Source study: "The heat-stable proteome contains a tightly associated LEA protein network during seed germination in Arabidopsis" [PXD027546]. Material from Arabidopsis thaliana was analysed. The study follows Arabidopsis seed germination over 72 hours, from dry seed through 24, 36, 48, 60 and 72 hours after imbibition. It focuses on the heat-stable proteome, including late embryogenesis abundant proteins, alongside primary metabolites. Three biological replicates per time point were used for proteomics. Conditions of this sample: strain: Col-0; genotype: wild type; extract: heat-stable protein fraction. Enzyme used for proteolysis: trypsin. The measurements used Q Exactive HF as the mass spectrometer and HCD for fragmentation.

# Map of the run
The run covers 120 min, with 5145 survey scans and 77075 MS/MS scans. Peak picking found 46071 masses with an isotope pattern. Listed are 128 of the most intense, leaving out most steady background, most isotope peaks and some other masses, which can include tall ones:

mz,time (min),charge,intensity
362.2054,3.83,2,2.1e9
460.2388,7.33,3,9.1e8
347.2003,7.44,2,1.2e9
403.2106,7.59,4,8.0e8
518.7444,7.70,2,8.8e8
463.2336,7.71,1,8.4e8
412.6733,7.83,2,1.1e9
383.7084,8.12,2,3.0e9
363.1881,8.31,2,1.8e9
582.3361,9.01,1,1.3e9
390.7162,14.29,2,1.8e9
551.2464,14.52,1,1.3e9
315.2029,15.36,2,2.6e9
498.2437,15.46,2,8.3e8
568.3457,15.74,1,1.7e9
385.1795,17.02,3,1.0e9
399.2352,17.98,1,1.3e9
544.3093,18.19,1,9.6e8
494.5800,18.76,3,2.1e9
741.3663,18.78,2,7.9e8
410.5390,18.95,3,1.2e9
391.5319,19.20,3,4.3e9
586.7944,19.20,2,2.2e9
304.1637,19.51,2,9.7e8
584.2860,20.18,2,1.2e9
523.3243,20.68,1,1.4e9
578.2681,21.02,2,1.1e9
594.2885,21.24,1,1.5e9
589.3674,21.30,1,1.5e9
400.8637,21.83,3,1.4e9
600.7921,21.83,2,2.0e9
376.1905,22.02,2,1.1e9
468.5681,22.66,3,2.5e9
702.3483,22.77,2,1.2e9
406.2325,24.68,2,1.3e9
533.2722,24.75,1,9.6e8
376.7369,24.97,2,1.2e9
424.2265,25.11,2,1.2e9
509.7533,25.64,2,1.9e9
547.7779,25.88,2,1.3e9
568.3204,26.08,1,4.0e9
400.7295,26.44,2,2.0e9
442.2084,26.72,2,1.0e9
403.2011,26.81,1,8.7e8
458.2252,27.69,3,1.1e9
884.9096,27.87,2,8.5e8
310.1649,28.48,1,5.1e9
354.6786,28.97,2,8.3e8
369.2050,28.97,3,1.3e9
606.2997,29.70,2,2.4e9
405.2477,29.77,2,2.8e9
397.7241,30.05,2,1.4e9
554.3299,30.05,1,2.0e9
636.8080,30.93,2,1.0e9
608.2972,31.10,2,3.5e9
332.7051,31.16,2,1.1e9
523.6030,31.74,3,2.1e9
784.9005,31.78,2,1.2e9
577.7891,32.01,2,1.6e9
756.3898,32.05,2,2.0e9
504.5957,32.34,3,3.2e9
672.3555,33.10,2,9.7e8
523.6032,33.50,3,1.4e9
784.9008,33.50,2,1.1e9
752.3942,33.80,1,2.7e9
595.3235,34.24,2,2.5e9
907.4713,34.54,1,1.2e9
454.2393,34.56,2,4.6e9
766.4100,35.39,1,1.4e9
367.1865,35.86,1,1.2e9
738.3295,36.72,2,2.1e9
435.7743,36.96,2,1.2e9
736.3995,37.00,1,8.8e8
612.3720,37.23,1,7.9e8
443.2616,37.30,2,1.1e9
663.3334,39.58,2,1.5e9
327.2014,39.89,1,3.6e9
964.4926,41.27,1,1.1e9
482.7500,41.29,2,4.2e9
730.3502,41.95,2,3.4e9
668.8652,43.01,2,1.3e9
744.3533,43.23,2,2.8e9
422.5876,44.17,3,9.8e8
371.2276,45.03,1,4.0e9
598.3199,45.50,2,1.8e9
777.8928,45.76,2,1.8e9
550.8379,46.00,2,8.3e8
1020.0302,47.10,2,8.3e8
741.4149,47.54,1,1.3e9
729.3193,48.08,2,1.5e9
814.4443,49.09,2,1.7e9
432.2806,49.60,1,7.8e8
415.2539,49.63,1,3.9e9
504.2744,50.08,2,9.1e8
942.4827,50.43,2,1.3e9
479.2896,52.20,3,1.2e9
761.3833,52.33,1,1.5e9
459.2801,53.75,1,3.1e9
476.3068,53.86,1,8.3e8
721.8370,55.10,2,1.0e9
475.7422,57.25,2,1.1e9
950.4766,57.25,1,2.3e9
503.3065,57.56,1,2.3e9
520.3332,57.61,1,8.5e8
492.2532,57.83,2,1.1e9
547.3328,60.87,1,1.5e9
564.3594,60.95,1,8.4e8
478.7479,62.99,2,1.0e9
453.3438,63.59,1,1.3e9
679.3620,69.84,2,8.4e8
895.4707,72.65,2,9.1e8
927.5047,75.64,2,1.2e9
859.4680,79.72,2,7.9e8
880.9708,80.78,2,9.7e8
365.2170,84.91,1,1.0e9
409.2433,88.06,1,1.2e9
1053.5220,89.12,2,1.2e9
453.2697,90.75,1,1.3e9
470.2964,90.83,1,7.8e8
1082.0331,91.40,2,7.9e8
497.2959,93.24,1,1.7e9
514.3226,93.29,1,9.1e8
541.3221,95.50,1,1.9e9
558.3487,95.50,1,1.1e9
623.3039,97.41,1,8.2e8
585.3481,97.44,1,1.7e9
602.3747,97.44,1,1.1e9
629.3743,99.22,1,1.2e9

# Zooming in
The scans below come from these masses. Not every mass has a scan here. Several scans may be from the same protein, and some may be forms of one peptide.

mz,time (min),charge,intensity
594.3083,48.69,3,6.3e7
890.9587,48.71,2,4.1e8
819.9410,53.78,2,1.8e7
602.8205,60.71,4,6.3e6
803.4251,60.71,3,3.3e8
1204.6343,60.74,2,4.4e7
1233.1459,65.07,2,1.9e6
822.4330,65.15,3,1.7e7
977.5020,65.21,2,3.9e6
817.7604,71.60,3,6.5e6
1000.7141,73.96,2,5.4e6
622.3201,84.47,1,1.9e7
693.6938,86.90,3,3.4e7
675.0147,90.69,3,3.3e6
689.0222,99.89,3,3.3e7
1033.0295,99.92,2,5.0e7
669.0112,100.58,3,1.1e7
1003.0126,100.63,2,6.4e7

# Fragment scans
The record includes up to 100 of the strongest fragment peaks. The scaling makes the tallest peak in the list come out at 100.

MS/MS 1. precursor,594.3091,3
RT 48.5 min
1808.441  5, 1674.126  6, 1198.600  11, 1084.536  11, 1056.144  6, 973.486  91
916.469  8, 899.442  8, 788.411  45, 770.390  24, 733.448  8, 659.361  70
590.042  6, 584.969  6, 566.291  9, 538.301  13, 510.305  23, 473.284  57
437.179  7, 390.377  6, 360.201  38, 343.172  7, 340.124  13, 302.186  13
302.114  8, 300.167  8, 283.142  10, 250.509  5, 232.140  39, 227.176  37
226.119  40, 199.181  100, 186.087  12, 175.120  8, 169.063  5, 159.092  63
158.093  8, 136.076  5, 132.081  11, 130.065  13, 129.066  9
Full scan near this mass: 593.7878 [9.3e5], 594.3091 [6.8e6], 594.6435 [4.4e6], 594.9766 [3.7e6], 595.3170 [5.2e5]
Peaks accounted for: 129.066 internal-AG | 158.093 y(1)-NH3+ | 159.092 imm W | 175.120 y(1)+ | 186.087 internal-QG | 199.181 a(2)+ | 226.119 internal-PQ | 227.176 b(2)+ | 232.140 y(2)+ | 283.142 internal-PQG | 343.172 y(3)-NH3+ | 360.201 y(3)+ | 473.284 y(4)+ | 566.291 b(6)-NH3+ | 659.361 y(5)+ | 770.390 y(6)-H2O+ | 788.411 y(6)+ | 899.442 y(7)-NH3+ | 916.469 y(7)+ | 973.486 y(8)+ | 1084.536 y(9)-NH3+ | 1198.600 y(10)+
Peptide call: LIAGNNPQGQEWLQGR (almost certain)
From: 12S seed storage protein CRB (CRB, P15456)

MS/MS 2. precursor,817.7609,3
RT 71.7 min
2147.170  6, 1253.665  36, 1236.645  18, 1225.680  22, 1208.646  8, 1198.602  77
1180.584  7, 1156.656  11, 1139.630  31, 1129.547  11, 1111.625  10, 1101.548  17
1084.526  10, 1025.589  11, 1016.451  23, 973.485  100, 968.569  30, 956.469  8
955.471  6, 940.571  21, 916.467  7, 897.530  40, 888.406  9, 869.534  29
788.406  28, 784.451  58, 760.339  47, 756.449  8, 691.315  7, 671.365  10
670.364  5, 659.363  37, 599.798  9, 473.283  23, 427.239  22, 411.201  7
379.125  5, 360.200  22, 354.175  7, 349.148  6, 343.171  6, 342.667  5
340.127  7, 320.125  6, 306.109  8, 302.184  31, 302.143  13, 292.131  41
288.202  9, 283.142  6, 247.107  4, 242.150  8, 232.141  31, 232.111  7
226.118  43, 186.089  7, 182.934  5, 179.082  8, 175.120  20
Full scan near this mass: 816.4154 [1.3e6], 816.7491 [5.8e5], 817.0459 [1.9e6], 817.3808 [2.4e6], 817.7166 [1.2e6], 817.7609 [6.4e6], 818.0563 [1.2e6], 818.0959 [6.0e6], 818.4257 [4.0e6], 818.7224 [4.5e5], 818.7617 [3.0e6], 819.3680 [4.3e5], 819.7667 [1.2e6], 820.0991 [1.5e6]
Against scan 1, this peptide measures about 670.36 Da heavier. The peaks in common include scan 1's y(2)+, y(3)+, y(4)+, y(5)+, y(6)+, y(7)+, y(8)+ and y(10)+. Shifted by that mass: scan 1's b(2)+ to 897.530 (b(7)+ here).
Peaks accounted for: 175.120 y(1)+ | 186.089 internal-QG | 226.118 internal-PQ | 232.141 y(2)+ | 242.150 internal-LQ | 283.142 internal-PQG | 343.171 y(3)-NH3+ | 360.200 y(3)+ | 411.201 internal-PQGQ | 427.239 b(3)+ | 473.283 y(4)+ | 599.798 y(10)++ | 659.363 y(5)+ | 671.365 b(5)+ | 756.449 a(6)+ | 784.451 b(6)+ | 788.406 y(6)+ | 869.534 a(7)+ | 897.530 b(7)+ | 916.467 y(7)+ | 940.571 a(8)+ | 955.471 y(8)-H2O+ | 956.469 y(8)-NH3+ | 968.569 b(8)+ | 973.485 y(8)+ | 1025.589 b(9)+ | 1084.526 y(9)-NH3+ | 1101.548 y(9)+ | 1139.630 b(10)+ | 1180.584 y(10)-H2O+ | 1198.602 y(10)+ | 1225.680 a(11)+ | 1236.645 b(11)-NH3+ | 1253.665 b(11)+
Peptide call: (carb)-NLRPFLIAGNNPQGQEWLQGR (more likely than not)
From: 12S seed storage protein CRB (CRB, P15456), if the peptide is right

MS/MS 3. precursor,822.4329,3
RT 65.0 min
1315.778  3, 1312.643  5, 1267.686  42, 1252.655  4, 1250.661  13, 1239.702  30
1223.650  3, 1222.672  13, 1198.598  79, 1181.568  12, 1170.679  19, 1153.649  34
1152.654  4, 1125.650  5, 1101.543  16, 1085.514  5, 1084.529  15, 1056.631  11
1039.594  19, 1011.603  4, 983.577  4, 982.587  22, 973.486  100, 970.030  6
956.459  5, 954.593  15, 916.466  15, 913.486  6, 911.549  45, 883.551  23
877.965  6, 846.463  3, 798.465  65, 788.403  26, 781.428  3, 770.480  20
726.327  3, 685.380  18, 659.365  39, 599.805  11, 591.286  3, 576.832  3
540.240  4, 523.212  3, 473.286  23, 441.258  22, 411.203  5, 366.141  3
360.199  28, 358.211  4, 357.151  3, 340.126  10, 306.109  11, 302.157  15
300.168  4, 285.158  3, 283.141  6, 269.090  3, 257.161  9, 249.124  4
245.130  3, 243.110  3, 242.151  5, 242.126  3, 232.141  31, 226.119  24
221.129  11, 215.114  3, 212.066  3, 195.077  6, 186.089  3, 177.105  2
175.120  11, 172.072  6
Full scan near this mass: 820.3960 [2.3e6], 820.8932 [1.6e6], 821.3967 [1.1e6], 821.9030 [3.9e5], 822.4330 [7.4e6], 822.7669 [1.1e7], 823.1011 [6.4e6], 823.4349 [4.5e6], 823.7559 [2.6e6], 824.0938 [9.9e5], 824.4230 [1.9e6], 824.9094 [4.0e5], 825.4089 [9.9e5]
Relative to scan 1, this peptide measures about 684.37 Da heavier. Recurring here: scan 1's y(2)+, y(3)+, y(4)+, y(5)+, y(6)+, y(7)+, y(8)+ and y(10)+. Moved by the same mass: scan 1's b(2)+ to 911.549 (b(7)+ here).
Peaks accounted for: 172.072 b(1)+ | 175.120 y(1)+ | 186.089 internal-QG | 215.114 y(2)-NH3+ | 221.129 b(3)++ | 226.119 internal-PQ | 232.141 y(2)+ | 242.151 internal-LQ | 243.110 internal-AGN | 245.130 internal-PF | 257.161 a(2)+ | 283.141 internal-PQG | 285.158 b(2)+ | 357.151 internal-AGNN | 358.211 internal-PFL | 360.199 y(3)+ | 411.203 internal-PQGQ | 441.258 b(3)+ | 473.286 y(4)+ | 540.240 internal-PQGQE | 591.286 y(10)-NH3++ | 599.805 y(10)++ | 659.365 y(5)+ | 685.380 b(5)+ | 726.327 internal-PQGQEW | 788.403 y(6)+ | 798.465 b(6)+ | 883.551 a(7)+ | 911.549 b(7)+ | 916.466 y(7)+ | 954.593 a(8)+ | 956.459 y(8)-NH3+ | 973.486 y(8)+ | 982.587 b(8)+ | 1084.529 y(9)-NH3+ | 1101.543 y(9)+ | 1125.650 a(10)+ | 1153.649 b(10)+ | 1181.568 y(10)-NH3+ | 1198.598 y(10)+ | 1239.702 a(11)+ | 1250.661 b(11)-NH3+ | 1267.686 b(11)+ | 1312.643 y(11)+
Peptide call: (cam)-NLRPFLIAGNNPQGQEWLQGR (highly likely)
From: 12S seed storage protein CRB (CRB, P15456)

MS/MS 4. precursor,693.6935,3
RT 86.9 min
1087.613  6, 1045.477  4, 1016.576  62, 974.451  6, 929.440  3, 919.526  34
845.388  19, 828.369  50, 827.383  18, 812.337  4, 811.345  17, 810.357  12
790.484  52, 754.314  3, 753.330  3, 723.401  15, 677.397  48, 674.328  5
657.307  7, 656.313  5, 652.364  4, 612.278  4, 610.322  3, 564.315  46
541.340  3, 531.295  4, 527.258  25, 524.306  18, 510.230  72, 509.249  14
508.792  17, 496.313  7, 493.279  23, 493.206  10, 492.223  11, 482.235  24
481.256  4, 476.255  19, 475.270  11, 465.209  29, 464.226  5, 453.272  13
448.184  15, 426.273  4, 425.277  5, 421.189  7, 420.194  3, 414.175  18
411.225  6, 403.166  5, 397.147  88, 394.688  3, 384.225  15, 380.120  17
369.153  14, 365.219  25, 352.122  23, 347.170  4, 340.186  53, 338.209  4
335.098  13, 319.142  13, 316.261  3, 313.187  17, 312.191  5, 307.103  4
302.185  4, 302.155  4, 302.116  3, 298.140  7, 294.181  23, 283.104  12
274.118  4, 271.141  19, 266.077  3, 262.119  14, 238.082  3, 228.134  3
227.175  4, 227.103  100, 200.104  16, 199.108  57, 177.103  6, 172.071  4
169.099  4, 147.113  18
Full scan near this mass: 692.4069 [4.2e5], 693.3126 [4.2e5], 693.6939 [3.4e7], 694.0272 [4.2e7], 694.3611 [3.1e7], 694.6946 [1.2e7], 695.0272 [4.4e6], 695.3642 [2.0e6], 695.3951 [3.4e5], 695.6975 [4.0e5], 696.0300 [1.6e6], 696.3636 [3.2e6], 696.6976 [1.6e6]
Peaks accounted for: 147.113 y(1)+ | 169.099 internal-AP | 172.071 internal-NG | 199.108 internal-PE-CO | 200.104 internal-AQ | 227.103 internal-PE | 227.175 internal-IL | 228.134 internal-NI | 262.119 internal-FN | 271.141 internal-AQA | 283.104 b(2)-NH3+ | 294.181 y(2)+ | 298.140 internal-APE | 313.187 internal-LAQ | 319.142 internal-FNG | 340.186 internal-PEI | 347.170 internal-QAF | 365.219 y(3)+ | 384.225 internal-LAQA | 397.147 b(3)-NH3+ | 411.225 internal-APEI | 414.175 b(3)+ | 426.273 internal-ILAQ | 453.272 internal-PEIL | 475.270 y(4)-H2O+ | 476.255 y(4)-NH3+ | 493.279 y(4)+ | 508.792 y(9)++ | 509.249 b(4)-H2O+ | 510.230 b(4)-NH3+ | 524.306 internal-PEILA | 527.258 b(4)+ | 564.315 y(5)+ | 652.364 internal-PEILAQ | 656.313 b(5)-H2O+ | 657.307 b(5)-NH3+ | 674.328 b(5)+ | 677.397 y(6)+ | 790.484 y(7)+ | 827.383 b(7)-H2O+ | 828.369 b(7)-NH3+ | 845.388 b(7)+ | 919.526 y(8)+ | 974.451 b(8)-H2O+ | 1016.576 y(9)+ | 1045.477 b(9)-H2O+ | 1087.613 y(10)+
Peptide call: (cam)-QNNIFNGFAPEILAQAFK (about even)
From: 12S seed storage protein CRB (CRB, P15456), if the peptide is right

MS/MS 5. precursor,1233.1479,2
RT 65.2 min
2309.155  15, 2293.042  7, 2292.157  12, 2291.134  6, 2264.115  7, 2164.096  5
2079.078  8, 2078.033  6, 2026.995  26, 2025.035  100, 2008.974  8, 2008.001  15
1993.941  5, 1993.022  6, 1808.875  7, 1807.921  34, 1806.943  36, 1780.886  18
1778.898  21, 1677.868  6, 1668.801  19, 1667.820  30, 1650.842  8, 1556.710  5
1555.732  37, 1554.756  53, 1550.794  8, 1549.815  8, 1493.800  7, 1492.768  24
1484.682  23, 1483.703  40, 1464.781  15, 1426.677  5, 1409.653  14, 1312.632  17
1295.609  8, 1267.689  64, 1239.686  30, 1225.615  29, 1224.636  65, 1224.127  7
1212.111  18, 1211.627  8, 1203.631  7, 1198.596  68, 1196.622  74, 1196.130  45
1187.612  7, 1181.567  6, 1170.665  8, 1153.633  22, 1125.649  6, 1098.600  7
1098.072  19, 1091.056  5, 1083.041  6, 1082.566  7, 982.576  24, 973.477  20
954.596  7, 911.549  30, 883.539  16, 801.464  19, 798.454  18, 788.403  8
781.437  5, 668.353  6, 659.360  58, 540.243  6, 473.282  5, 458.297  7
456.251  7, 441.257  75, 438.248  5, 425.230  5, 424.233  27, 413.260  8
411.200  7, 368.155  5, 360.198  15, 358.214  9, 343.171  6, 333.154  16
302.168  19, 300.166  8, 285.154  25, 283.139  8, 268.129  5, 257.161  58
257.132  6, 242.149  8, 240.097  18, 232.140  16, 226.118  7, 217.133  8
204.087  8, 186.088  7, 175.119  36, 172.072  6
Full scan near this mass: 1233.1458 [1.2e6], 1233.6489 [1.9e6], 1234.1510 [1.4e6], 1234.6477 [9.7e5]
Same neutral mass as scan 3, in a different charge state and at about the same time. Recurring here: that scan's y(2)+, y(3)+, y(4)+, y(5)+, y(6)+, y(8)+, y(10)+ and y(11)+.
Peaks accounted for: 172.072 b(1)+ | 175.119 y(1)+ | 186.088 internal-QG | 226.118 internal-PQ | 232.140 y(2)+ | 242.149 internal-LQ | 257.161 a(2)+ | 268.129 b(2)-NH3+ | 283.139 internal-PQG | 285.154 b(2)+ | 343.171 y(3)-NH3+ | 358.214 internal-PFL | 360.198 y(3)+ | 411.200 internal-PQGQ | 413.260 a(3)+ | 424.233 b(3)-NH3+ | 441.257 b(3)+ | 456.251 y(4)-NH3+ | 473.282 y(4)+ | 540.243 internal-PQGQE | 659.360 y(5)+ | 668.353 b(5)-NH3+ | 781.437 b(6)-NH3+ | 788.403 y(6)+ | 798.454 b(6)+ | 911.549 b(7)+ | 973.477 y(8)+ | 982.576 b(8)+ | 1082.566 y(19)-NH3++ | 1091.056 y(19)++ | 1125.649 a(10)+ | 1153.633 b(10)+ | 1181.567 y(10)-NH3+ | 1198.596 y(10)+ | 1224.127 prec-H2O++ | 1224.636 prec-NH3++ | 1239.686 a(11)+ | 1267.689 b(11)+ | 1295.609 y(11)-NH3+ | 1312.632 y(11)+ | 1409.653 y(12)-NH3+ | 1426.677 y(12)+ | 1483.703 y(13)+ | 1549.815 b(14)+ | 1554.756 y(14)+ | 1667.820 y(15)+ | 1677.868 b(15)+ | 1780.886 y(16)+ | 1806.943 b(16)+ | 1993.022 b(17)+ | 2008.001 y(18)-NH3+ | 2025.035 y(18)+ | 2164.096 y(19)-NH3+ | 2291.134 b(20)+
Peptide call: (cam)-NLRPFLIAGNNPQGQEWLQGR (highly likely)
From: 12S seed storage protein CRB (CRB, P15456)

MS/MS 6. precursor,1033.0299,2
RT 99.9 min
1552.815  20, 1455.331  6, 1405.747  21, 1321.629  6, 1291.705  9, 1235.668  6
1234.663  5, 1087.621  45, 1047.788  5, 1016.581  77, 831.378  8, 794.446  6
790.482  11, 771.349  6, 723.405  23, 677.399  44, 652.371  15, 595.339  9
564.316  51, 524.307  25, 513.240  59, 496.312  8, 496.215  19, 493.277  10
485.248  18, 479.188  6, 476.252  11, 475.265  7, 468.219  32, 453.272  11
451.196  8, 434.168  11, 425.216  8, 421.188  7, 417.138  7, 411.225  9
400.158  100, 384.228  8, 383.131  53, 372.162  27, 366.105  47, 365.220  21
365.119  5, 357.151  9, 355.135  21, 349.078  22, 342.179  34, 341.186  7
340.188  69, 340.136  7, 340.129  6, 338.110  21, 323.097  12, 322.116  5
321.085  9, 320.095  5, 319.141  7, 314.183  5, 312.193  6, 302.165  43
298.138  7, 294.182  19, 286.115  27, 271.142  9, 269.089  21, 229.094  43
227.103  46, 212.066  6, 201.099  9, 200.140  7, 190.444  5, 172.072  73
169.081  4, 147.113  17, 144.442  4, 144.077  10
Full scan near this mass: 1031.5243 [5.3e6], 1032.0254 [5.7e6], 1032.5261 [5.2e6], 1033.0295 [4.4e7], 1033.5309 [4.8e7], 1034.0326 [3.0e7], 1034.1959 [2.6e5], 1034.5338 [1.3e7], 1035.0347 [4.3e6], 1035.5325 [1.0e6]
Peaks accounted for: 144.077 a(1)+ | 147.113 y(1)+ | 172.072 b(1)+ | 201.099 internal-NN-CO | 227.103 internal-PE | 229.094 internal-NN | 269.089 b(2)-NH3+ | 271.142 internal-AQA | 286.115 b(2)+ | 294.182 y(2)+ | 298.138 internal-APE | 319.141 internal-FNG | 340.188 internal-PEI | 342.179 internal-NNI | 365.220 y(3)+ | 372.162 a(3)+ | 383.131 b(3)-NH3+ | 384.228 internal-LAQA | 400.158 b(3)+ | 411.225 internal-APEI | 453.272 internal-PEIL | 475.265 y(4)-H2O+ | 476.252 y(4)-NH3+ | 485.248 a(4)+ | 493.277 y(4)+ | 496.215 b(4)-NH3+ | 513.240 b(4)+ | 524.307 internal-PEILA | 564.316 y(5)+ | 652.371 internal-PEILAQ | 677.399 y(6)+ | 790.482 y(7)+ | 831.378 b(7)+ | 1016.581 y(9)+ | 1087.621 y(10)+ | 1291.705 y(12)+ | 1405.747 y(13)+ | 1552.815 y(14)+
Peptide call: (carb)-QNNIFNGFAPEILAQAFK (highly likely)
From: 12S seed storage protein CRB (CRB, P15456)

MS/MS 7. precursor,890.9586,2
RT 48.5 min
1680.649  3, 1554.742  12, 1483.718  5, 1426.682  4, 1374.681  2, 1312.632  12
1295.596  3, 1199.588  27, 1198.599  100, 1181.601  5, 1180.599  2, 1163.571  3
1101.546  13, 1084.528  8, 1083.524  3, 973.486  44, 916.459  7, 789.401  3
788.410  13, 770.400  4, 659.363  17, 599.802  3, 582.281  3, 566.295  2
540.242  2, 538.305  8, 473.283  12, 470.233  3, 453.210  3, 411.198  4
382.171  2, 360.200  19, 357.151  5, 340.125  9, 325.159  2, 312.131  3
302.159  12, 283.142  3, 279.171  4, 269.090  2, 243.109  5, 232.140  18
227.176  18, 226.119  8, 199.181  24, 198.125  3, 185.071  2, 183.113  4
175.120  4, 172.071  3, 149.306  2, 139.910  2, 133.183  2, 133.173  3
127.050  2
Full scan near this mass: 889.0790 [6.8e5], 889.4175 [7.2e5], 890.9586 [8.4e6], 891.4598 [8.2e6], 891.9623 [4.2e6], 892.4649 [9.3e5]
The same neutral mass as scan 1, in a different charge state and at about the same time. The peaks in common include scan 1's y(2)+, y(3)+, y(4)+, y(5)+, y(6)+, y(7)+, y(8)+ and y(10)+.
Peaks accounted for: 172.071 internal-GN | 175.120 y(1)+ | 198.125 internal-PQ-CO | 199.181 a(2)+ | 226.119 internal-PQ | 227.176 b(2)+ | 232.140 y(2)+ | 243.109 internal-AGN | 283.142 internal-PQG | 357.151 internal-AGNN | 360.200 y(3)+ | 411.198 internal-PQGQ | 473.283 y(4)+ | 540.242 internal-PQGQE | 566.295 b(6)-NH3+ | 599.802 y(10)++ | 659.363 y(5)+ | 770.400 y(6)-H2O+ | 788.410 y(6)+ | 916.459 y(7)+ | 973.486 y(8)+ | 1083.524 y(9)-H2O+ | 1101.546 y(9)+ | 1198.599 y(10)+ | 1312.632 y(11)+ | 1426.682 y(12)+ | 1554.742 y(14)+
Peptide call: LIAGNNPQGQEWLQGR (almost certain)
From: 12S seed storage protein CRB (CRB, P15456)

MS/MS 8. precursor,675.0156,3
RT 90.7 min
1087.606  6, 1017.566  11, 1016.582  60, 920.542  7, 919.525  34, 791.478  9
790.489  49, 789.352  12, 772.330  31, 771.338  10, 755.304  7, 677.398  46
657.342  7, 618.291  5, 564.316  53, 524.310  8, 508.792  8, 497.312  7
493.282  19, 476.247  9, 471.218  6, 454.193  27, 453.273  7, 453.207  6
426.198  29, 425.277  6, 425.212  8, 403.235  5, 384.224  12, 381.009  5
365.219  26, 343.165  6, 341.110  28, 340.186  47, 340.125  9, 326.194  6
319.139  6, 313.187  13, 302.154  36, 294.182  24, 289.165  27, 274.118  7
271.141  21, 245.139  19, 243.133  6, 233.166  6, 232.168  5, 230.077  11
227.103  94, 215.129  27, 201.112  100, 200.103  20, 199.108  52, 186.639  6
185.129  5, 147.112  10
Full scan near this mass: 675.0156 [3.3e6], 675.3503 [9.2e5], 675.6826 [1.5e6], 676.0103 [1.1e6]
Peaks accounted for: 147.112 y(1)+ | 185.129 internal-LA | 199.108 internal-PE-CO | 200.103 internal-AQ | 227.103 internal-PE | 230.077 internal-N(deam)N | 243.133 internal-EI | 271.141 internal-AQA | 294.182 y(2)+ | 313.187 internal-LAQ | 319.139 internal-FNG | 340.125 b(3)-H2O+ | 340.186 internal-PEI | 341.110 b(3)-NH3+ | 365.219 y(3)+ | 384.224 internal-LAQA | 453.207 b(4)-H2O+ | 453.273 internal-PEIL | 454.193 b(4)-NH3+ | 471.218 b(4)+ | 476.247 y(4)-NH3+ | 493.282 y(4)+ | 508.792 y(9)++ | 524.310 internal-PEILA | 564.316 y(5)+ | 618.291 b(5)+ | 677.398 y(6)+ | 771.338 b(7)-H2O+ | 772.330 b(7)-NH3+ | 789.352 b(7)+ | 790.489 y(7)+ | 919.525 y(8)+ | 1016.582 y(9)+ | 1087.606 y(10)+
Peptide call: QN(deam)NIFNGFAPEILAQAFK (about even); QNN(deam)IFNGFAPEILAQAFK (about even)
Same sequence; the site is what is uncertain.
From: 12S seed storage protein CRB (CRB, P15456)

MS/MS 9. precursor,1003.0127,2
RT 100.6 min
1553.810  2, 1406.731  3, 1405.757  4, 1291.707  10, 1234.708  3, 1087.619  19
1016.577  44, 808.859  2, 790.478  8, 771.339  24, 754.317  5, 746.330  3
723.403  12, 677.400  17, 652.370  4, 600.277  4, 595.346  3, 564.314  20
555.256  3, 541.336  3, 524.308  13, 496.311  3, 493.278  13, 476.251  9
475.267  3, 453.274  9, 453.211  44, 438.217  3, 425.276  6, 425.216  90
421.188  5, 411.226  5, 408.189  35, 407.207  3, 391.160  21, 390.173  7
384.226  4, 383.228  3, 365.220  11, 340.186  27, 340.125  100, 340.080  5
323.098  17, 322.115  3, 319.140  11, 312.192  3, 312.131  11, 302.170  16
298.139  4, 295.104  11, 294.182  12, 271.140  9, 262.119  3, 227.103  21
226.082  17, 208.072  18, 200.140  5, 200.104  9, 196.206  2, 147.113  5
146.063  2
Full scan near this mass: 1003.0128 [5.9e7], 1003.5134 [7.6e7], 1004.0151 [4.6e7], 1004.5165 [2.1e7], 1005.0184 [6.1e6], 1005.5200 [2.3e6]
Against scan 6, the neutral mass is about 60.03 Da lighter. Recurring here: scan 6's y(4)+, y(5)+, y(6)+, y(7)+, y(9)+, y(10)+, y(12)+ and y(13)+. Moved by the same mass: that scan's b(2)+ to 226.082, b(3)+ to 340.125, b(4)+ to 453.211, b(7)+ to 771.339.
Peaks accounted for: 147.113 y(1)+ | 200.104 internal-AQ | 208.072 b(2)-H2O+ | 226.082 b(2)+ | 227.103 internal-PE | 262.119 internal-FN | 271.140 internal-AQA | 294.182 y(2)+ | 298.139 internal-APE | 312.131 a(3)+ | 319.140 internal-FNG | 322.115 b(3)-H2O+ | 323.098 b(3)-NH3+ | 340.125 b(3)+ | 340.186 internal-PEI | 365.220 y(3)+ | 384.226 internal-LAQA | 411.226 internal-APEI | 425.216 a(4)+ | 453.211 b(4)+ | 453.274 internal-PEIL | 475.267 y(4)-H2O+ | 476.251 y(4)-NH3+ | 493.278 y(4)+ | 524.308 internal-PEILA | 564.314 y(5)+ | 600.277 b(5)+ | 652.370 internal-PEILAQ | 677.400 y(6)+ | 754.317 b(7)-NH3+ | 771.339 b(7)+ | 790.478 y(7)+ | 1016.577 y(9)+ | 1087.619 y(10)+ | 1291.707 y(12)+ | 1405.757 y(13)+
Peptide call: (pyro)-QNNIFNGFAPEILAQAFK (almost certain)
From: 12S seed storage protein CRB (CRB, P15456)

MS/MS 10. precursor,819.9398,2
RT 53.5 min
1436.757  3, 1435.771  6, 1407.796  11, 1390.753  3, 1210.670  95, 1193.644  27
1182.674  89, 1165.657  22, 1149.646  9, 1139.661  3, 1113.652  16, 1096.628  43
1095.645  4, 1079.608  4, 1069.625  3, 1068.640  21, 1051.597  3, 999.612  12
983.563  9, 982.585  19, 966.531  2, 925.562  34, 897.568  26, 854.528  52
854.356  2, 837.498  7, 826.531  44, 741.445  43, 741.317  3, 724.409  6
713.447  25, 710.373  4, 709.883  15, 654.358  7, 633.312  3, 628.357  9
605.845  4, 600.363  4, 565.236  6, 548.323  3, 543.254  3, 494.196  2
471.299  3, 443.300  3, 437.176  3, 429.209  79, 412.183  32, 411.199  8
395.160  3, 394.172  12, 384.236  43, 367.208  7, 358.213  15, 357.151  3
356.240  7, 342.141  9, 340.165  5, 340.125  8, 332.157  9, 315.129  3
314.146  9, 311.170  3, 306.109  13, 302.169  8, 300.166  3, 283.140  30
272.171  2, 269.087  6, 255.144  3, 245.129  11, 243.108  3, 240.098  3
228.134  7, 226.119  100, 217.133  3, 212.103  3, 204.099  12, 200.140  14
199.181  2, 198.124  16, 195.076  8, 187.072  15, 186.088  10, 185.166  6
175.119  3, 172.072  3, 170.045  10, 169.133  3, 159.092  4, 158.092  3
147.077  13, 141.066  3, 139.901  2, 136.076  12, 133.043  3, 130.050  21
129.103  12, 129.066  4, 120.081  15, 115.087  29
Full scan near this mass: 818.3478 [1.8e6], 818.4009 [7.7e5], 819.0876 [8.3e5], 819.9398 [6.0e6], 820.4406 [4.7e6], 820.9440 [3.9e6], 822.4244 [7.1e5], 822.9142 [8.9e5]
Peaks accounted for: 120.081 imm F | 129.066 y(1)-H2O+ | 130.050 y(1)-NH3+ | 147.077 y(1)+ | 172.072 internal-GN | 186.088 y(2)-H2O+ | 187.072 y(2)-NH3+ | 198.124 internal-PQ-CO | 200.140 a(2)+ | 204.099 y(2)+ | 212.103 internal-NP | 217.133 internal-PF-CO | 226.119 internal-PQ | 228.134 b(2)+ | 243.108 internal-AGN | 245.129 internal-PF | 283.140 internal-PQG | 314.146 y(3)-H2O+ | 315.129 y(3)-NH3+ | 332.157 y(3)+ | 356.240 a(3)+ | 357.151 internal-AGNN | 358.213 internal-PFL | 367.208 b(3)-NH3+ | 384.236 b(3)+ | 411.199 y(4)-H2O+ | 412.183 y(4)-NH3+ | 429.209 y(4)+ | 471.299 internal-PFLI | 543.254 y(5)+ | 600.363 a(5)+ | 605.845 b(11)++ | 628.357 b(5)+ | 709.883 b(13)-NH3++ | 713.447 a(6)+ | 724.409 b(6)-NH3+ | 741.445 b(6)+ | 826.531 a(7)+ | 837.498 b(7)-NH3+ | 854.528 b(7)+ | 897.568 a(8)+ | 925.562 b(8)+ | 982.585 b(9)+ | 1068.640 a(10)+ | 1079.608 b(10)-NH3+ | 1096.628 b(10)+ | 1182.674 a(11)+ | 1193.644 b(11)-NH3+ | 1210.670 b(11)+ | 1407.796 a(13)+ | 1435.771 b(13)+
Peptide call: NLRPFLIAGNNPQGQ (almost certain)
From: 12S seed storage protein CRB (CRB, P15456)

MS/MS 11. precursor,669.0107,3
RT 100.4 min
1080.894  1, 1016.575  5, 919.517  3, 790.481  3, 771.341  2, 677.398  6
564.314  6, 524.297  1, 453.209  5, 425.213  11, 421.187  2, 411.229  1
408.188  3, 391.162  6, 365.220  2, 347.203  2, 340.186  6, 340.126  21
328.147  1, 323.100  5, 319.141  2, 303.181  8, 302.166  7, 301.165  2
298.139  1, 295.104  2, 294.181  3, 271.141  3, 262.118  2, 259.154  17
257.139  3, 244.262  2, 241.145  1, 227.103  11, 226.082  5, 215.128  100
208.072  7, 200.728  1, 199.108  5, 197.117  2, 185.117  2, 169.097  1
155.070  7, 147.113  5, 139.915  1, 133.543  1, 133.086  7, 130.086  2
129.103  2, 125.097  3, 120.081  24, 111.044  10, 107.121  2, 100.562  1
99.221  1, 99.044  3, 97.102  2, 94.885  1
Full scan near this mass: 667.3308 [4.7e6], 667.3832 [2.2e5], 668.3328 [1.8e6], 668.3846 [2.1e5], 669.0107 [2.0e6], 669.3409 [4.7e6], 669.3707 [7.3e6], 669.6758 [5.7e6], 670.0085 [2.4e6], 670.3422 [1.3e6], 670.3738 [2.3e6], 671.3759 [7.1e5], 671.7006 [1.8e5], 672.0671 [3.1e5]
Same neutral mass as scan 9, in a different charge state and at about the same time. Recurring here: that scan's b(7)+, y(1)+, y(2)+, y(3)+, y(5)+, y(6)+, y(7)+ and y(9)+.
Peaks accounted for: 120.081 imm F | 129.103 y(1)-H2O+ | 130.086 y(1)-NH3+ | 147.113 y(1)+ | 208.072 b(2)-H2O+ | 226.082 b(2)+ | 271.141 internal-AQA | 294.181 y(2)+ | 298.139 internal-APE | 319.141 internal-FNG | 323.100 b(3)-NH3+ | 340.126 b(3)+ | 340.186 internal-PEI | 365.220 y(3)+ | 425.213 a(4)+ | 453.209 b(4)+ | 564.314 y(5)+ | 677.398 y(6)+ | 771.341 b(7)+ | 790.481 y(7)+ | 919.517 y(8)+ | 1016.575 y(9)+
Peptide call: (pyro)-QNNIFNGFAPEILAQAFK (almost certain)
From: 12S seed storage protein CRB (CRB, P15456)

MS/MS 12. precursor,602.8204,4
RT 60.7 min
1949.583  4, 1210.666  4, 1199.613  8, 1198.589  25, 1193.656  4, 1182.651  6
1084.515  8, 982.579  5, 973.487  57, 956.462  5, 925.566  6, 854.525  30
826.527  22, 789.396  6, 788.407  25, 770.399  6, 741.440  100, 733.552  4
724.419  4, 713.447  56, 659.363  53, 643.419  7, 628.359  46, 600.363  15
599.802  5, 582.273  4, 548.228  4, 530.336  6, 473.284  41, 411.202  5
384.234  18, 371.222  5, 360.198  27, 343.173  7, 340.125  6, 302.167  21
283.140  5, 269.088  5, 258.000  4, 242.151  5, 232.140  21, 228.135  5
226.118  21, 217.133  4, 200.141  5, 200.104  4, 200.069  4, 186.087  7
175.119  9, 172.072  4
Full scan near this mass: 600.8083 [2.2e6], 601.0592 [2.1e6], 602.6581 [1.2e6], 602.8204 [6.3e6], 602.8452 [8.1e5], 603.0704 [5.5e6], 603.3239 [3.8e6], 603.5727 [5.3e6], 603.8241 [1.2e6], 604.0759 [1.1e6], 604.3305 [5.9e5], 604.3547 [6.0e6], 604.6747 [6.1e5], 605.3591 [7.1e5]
Compared with scan 3, this peptide measures about 57.02 Da lighter. The peaks in common include that scan's y(2)+, y(3)+, y(4)+, y(5)+, y(6)+, y(8)+, y(10)+ and y(10)++. Moved by the same mass: scan 3's b(2)+ to 228.135, b(3)+ to 384.234, b(5)+ to 628.359, b(6)+ to 741.440, b(7)+ to 854.525.
Peaks accounted for: 172.072 internal-GN | 175.119 y(1)+ | 186.087 internal-QG | 200.141 a(2)+ | 226.118 internal-PQ | 228.135 b(2)+ | 232.140 y(2)+ | 242.151 internal-LQ | 283.140 internal-PQG | 343.173 y(3)-NH3+ | 360.198 y(3)+ | 371.222 b(6)++ | 384.234 b(3)+ | 411.202 internal-PQGQ | 473.284 y(4)+ | 599.802 y(10)++ | 600.363 a(5)+ | 628.359 b(5)+ | 659.363 y(5)+ | 713.447 a(6)+ | 724.419 b(6)-NH3+ | 741.440 b(6)+ | 770.399 y(6)-H2O+ | 788.407 y(6)+ | 826.527 a(7)+ | 854.525 b(7)+ | 925.566 b(8)+ | 956.462 y(8)-NH3+ | 973.487 y(8)+ | 982.579 b(9)+ | 1084.515 y(9)-NH3+ | 1193.656 b(11)-NH3+ | 1198.589 y(10)+ | 1210.666 b(11)+
Peptide call: NLRPFLIAGNNPQGQEWLQGR (almost certain)
From: 12S seed storage protein CRB (CRB, P15456)

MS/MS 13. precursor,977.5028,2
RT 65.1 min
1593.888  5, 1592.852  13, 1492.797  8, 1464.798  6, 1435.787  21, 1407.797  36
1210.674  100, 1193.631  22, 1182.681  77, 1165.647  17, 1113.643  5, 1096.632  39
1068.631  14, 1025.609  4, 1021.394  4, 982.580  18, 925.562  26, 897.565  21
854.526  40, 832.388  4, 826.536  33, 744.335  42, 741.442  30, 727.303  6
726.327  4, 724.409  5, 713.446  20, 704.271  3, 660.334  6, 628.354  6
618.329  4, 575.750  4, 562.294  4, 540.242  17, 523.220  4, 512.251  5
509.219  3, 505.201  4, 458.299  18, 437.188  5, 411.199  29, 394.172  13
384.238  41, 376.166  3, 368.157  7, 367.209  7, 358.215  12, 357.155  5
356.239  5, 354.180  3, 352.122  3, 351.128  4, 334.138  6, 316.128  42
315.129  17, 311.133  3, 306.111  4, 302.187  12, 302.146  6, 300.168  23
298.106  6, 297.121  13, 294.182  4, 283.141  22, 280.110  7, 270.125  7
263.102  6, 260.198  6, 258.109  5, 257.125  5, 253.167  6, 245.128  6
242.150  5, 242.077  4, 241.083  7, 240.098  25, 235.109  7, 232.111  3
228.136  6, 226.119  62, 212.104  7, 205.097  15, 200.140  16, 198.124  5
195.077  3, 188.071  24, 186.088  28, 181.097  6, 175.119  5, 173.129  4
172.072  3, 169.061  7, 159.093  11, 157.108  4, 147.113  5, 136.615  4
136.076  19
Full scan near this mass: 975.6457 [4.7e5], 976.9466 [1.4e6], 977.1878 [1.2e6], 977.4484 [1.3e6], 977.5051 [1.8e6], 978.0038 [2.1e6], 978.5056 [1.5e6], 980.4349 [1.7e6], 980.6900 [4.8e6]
Compared with scan 10, the neutral mass is about 315.13 Da heavier. Shared peaks include scan 10's b(5)+, b(6)+, b(7)+, b(8)+, b(9)+, b(10)+, b(11)+ and b(13)+. Moved by the same mass: that scan's y(4)+ to 744.335 (y(6)+ here).
Peaks accounted for: 159.093 imm W | 200.140 a(2)+ | 205.097 y(1)+ | 228.136 b(2)+ | 242.150 internal-IAG | 283.141 internal-PQG | 297.121 internal-GQE-H2O | 315.129 internal-GQE | 316.128 y(2)-H2O+ | 334.138 y(2)+ | 356.239 a(3)+ | 357.155 internal-AGNN | 358.215 internal-PFL | 367.209 b(3)-NH3+ | 384.238 b(3)+ | 411.199 internal-PQGQ | 540.242 internal-PQGQE | 628.354 b(5)+ | 713.446 a(6)+ | 724.409 b(6)-NH3+ | 726.327 y(6)-H2O+ | 727.303 y(6)-NH3+ | 741.442 b(6)+ | 744.335 y(6)+ | 826.536 a(7)+ | 854.526 b(7)+ | 897.565 a(8)+ | 925.562 b(8)+ | 982.580 b(9)+ | 1068.631 a(10)+ | 1096.632 b(10)+ | 1182.681 a(11)+ | 1193.631 b(11)-NH3+ | 1210.674 b(11)+ | 1407.797 a(13)+ | 1435.787 b(13)+ | 1492.797 b(14)+
Peptide call: NLRPFLIAGNNPQGQEW (almost certain)
From: 12S seed storage protein CRB (CRB, P15456)

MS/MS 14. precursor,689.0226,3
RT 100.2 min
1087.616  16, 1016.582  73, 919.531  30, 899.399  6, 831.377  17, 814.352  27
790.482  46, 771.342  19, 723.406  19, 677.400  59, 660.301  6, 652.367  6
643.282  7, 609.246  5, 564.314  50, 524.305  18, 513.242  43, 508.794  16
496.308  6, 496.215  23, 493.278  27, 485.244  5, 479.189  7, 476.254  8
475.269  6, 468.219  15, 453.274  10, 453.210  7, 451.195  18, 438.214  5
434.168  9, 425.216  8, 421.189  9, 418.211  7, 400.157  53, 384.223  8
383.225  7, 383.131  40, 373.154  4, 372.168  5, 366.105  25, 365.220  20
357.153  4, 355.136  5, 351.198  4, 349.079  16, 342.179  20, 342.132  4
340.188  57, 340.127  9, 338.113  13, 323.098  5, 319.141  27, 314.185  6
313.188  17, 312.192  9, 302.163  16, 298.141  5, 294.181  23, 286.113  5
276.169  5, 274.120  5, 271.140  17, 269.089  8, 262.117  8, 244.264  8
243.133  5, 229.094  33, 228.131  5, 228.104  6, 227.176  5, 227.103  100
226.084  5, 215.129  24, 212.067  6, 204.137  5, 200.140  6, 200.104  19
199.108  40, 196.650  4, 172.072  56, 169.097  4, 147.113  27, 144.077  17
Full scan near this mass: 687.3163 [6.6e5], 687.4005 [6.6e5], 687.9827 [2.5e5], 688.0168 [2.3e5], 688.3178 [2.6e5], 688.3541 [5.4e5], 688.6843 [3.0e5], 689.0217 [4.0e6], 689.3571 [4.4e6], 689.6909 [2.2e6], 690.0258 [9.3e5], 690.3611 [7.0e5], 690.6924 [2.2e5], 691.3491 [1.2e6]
Same neutral mass as scan 6, in a different charge state and at about the same time. The peaks in common include scan 6's y(2)+, y(3)+, y(4)+, y(5)+, y(6)+, y(7)+, y(9)+ and y(10)+.
Peaks accounted for: 144.077 a(1)+ | 147.113 y(1)+ | 169.097 internal-AP | 172.072 b(1)+ | 199.108 internal-PE-CO | 200.104 internal-AQ | 227.103 internal-PE | 227.176 internal-IL | 228.104 internal-PE isotope | 229.094 internal-NN | 243.133 internal-EI | 262.117 internal-FN | 269.089 b(2)-NH3+ | 271.140 internal-AQA | 276.169 y(2)-H2O+ | 286.113 b(2)+ | 294.181 y(2)+ | 298.141 internal-APE | 313.188 internal-LAQ | 319.141 internal-FNG | 340.188 internal-PEI | 342.179 internal-NNI | 365.220 y(3)+ | 383.131 b(3)-NH3+ | 384.223 internal-LAQA | 400.157 b(3)+ | 418.211 internal-AQAF | 453.274 internal-PEIL | 475.269 y(4)-H2O+ | 476.254 y(4)-NH3+ | 485.244 a(4)+ | 493.278 y(4)+ | 496.215 b(4)-NH3+ | 508.794 y(9)++ | 513.242 b(4)+ | 524.305 internal-PEILA | 564.314 y(5)+ | 643.282 b(5)-NH3+ | 652.367 internal-PEILAQ | 677.400 y(6)+ | 790.482 y(7)+ | 814.352 b(7)-NH3+ | 831.377 b(7)+ | 919.531 y(8)+ | 1016.582 y(9)+ | 1087.616 y(10)+
Peptide call: (carb)-QNNIFNGFAPEILAQAFK (highly likely)
From: 12S seed storage protein CRB (CRB, P15456)

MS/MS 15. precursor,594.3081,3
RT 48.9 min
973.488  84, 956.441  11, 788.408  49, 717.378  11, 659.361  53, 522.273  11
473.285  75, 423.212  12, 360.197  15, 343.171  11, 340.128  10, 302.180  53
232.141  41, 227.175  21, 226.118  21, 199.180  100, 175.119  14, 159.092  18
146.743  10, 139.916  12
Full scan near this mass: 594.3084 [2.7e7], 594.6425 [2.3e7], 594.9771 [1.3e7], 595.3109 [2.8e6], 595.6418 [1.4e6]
The same neutral mass as scan 7, at another charge and at about the same time. Shared peaks include that scan's b(2)+, y(1)+, y(2)+, y(3)+, y(4)+, y(5)+, y(6)+ and y(8)+.
Peaks accounted for: 159.092 imm W | 175.119 y(1)+ | 199.180 a(2)+ | 226.118 internal-PQ | 227.175 b(2)+ | 232.141 y(2)+ | 343.171 y(3)-NH3+ | 360.197 y(3)+ | 473.285 y(4)+ | 659.361 y(5)+ | 788.408 y(6)+ | 973.488 y(8)+
Peptide call: LIAGNNPQGQEWLQGR (almost certain)
From: 12S seed storage protein CRB (CRB, P15456)

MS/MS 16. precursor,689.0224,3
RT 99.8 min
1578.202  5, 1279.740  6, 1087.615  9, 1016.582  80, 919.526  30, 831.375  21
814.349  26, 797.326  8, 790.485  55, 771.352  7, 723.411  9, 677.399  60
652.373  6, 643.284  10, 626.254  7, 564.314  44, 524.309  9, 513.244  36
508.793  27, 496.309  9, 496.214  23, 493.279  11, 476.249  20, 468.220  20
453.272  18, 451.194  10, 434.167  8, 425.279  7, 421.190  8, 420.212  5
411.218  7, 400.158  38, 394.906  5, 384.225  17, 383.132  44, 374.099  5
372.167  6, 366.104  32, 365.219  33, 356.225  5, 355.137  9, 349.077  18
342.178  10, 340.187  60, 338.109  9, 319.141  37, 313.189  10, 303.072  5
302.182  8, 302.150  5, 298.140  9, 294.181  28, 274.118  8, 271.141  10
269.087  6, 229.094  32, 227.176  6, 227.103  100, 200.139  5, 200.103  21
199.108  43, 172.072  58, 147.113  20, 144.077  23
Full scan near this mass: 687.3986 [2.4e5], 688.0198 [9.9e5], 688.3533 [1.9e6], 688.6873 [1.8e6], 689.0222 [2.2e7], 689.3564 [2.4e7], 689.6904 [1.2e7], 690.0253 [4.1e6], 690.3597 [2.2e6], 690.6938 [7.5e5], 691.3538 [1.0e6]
The same neutral mass as scan 6, in a different charge state and at about the same time. The peaks in common include that scan's y(2)+, y(3)+, y(4)+, y(5)+, y(6)+, y(7)+, y(9)+ and y(10)+.
Peaks accounted for: 144.077 a(1)+ | 147.113 y(1)+ | 172.072 b(1)+ | 199.108 internal-PE-CO | 200.103 internal-AQ | 227.103 internal-PE | 227.176 internal-IL | 229.094 internal-NN | 269.087 b(2)-NH3+ | 271.141 internal-AQA | 294.181 y(2)+ | 298.140 internal-APE | 313.189 internal-LAQ | 319.141 internal-FNG | 340.187 internal-PEI | 342.178 internal-NNI | 365.219 y(3)+ | 372.167 a(3)+ | 383.132 b(3)-NH3+ | 384.225 internal-LAQA | 400.158 b(3)+ | 453.272 internal-PEIL | 476.249 y(4)-NH3+ | 493.279 y(4)+ | 496.214 b(4)-NH3+ | 508.793 y(9)++ | 513.244 b(4)+ | 524.309 internal-PEILA | 564.314 y(5)+ | 643.284 b(5)-NH3+ | 677.399 y(6)+ | 790.485 y(7)+ | 814.349 b(7)-NH3+ | 831.375 b(7)+ | 919.526 y(8)+ | 1016.582 y(9)+ | 1087.615 y(10)+
Peptide call: (carb)-QNNIFNGFAPEILAQAFK (highly likely)
From: 12S seed storage protein CRB (CRB, P15456)

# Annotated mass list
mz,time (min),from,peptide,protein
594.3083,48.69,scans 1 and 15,LIAGNNPQGQEWLQGR,CRB
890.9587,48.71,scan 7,LIAGNNPQGQEWLQGR,CRB
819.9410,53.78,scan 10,NLRPFLIAGNNPQGQ,CRB
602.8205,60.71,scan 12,NLRPFLIAGNNPQGQEWLQGR,CRB
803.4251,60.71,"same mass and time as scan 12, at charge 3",NLRPFLIAGNNPQGQEWLQGR,CRB
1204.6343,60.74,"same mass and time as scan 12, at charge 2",NLRPFLIAGNNPQGQEWLQGR,CRB
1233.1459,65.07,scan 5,(cam)-NLRPFLIAGNNPQGQEWLQGR,CRB
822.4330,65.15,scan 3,(cam)-NLRPFLIAGNNPQGQEWLQGR,CRB
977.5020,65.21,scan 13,NLRPFLIAGNNPQGQEW,CRB
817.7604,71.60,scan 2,(carb)-NLRPFLIAGNNPQGQEWLQGR (uncertain),"CRB, if the peptide is right"
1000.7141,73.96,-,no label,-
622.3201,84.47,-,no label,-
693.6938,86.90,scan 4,(cam)-QNNIFNGFAPEILAQAFK (uncertain),"CRB, if the peptide is right"
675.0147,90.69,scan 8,QN(deam)NIFNGFAPEILAQAFK (site uncertain),CRB
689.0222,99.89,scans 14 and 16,(carb)-QNNIFNGFAPEILAQAFK,CRB
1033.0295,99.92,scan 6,(carb)-QNNIFNGFAPEILAQAFK,CRB
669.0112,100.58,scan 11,(pyro)-QNNIFNGFAPEILAQAFK,CRB
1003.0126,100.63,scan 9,(pyro)-QNNIFNGFAPEILAQAFK,CRB

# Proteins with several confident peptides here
- Scans 1, 3, 5, 6, 7, 8, 9, 10, 11, 12, 13, 14, 15 and 16: 5 peptides of 12S seed storage protein CRB (CRB, P15456). These scans cover residues 180-200 and 205-222 of its 455 residues. Scans 2 and 4 may belong here too.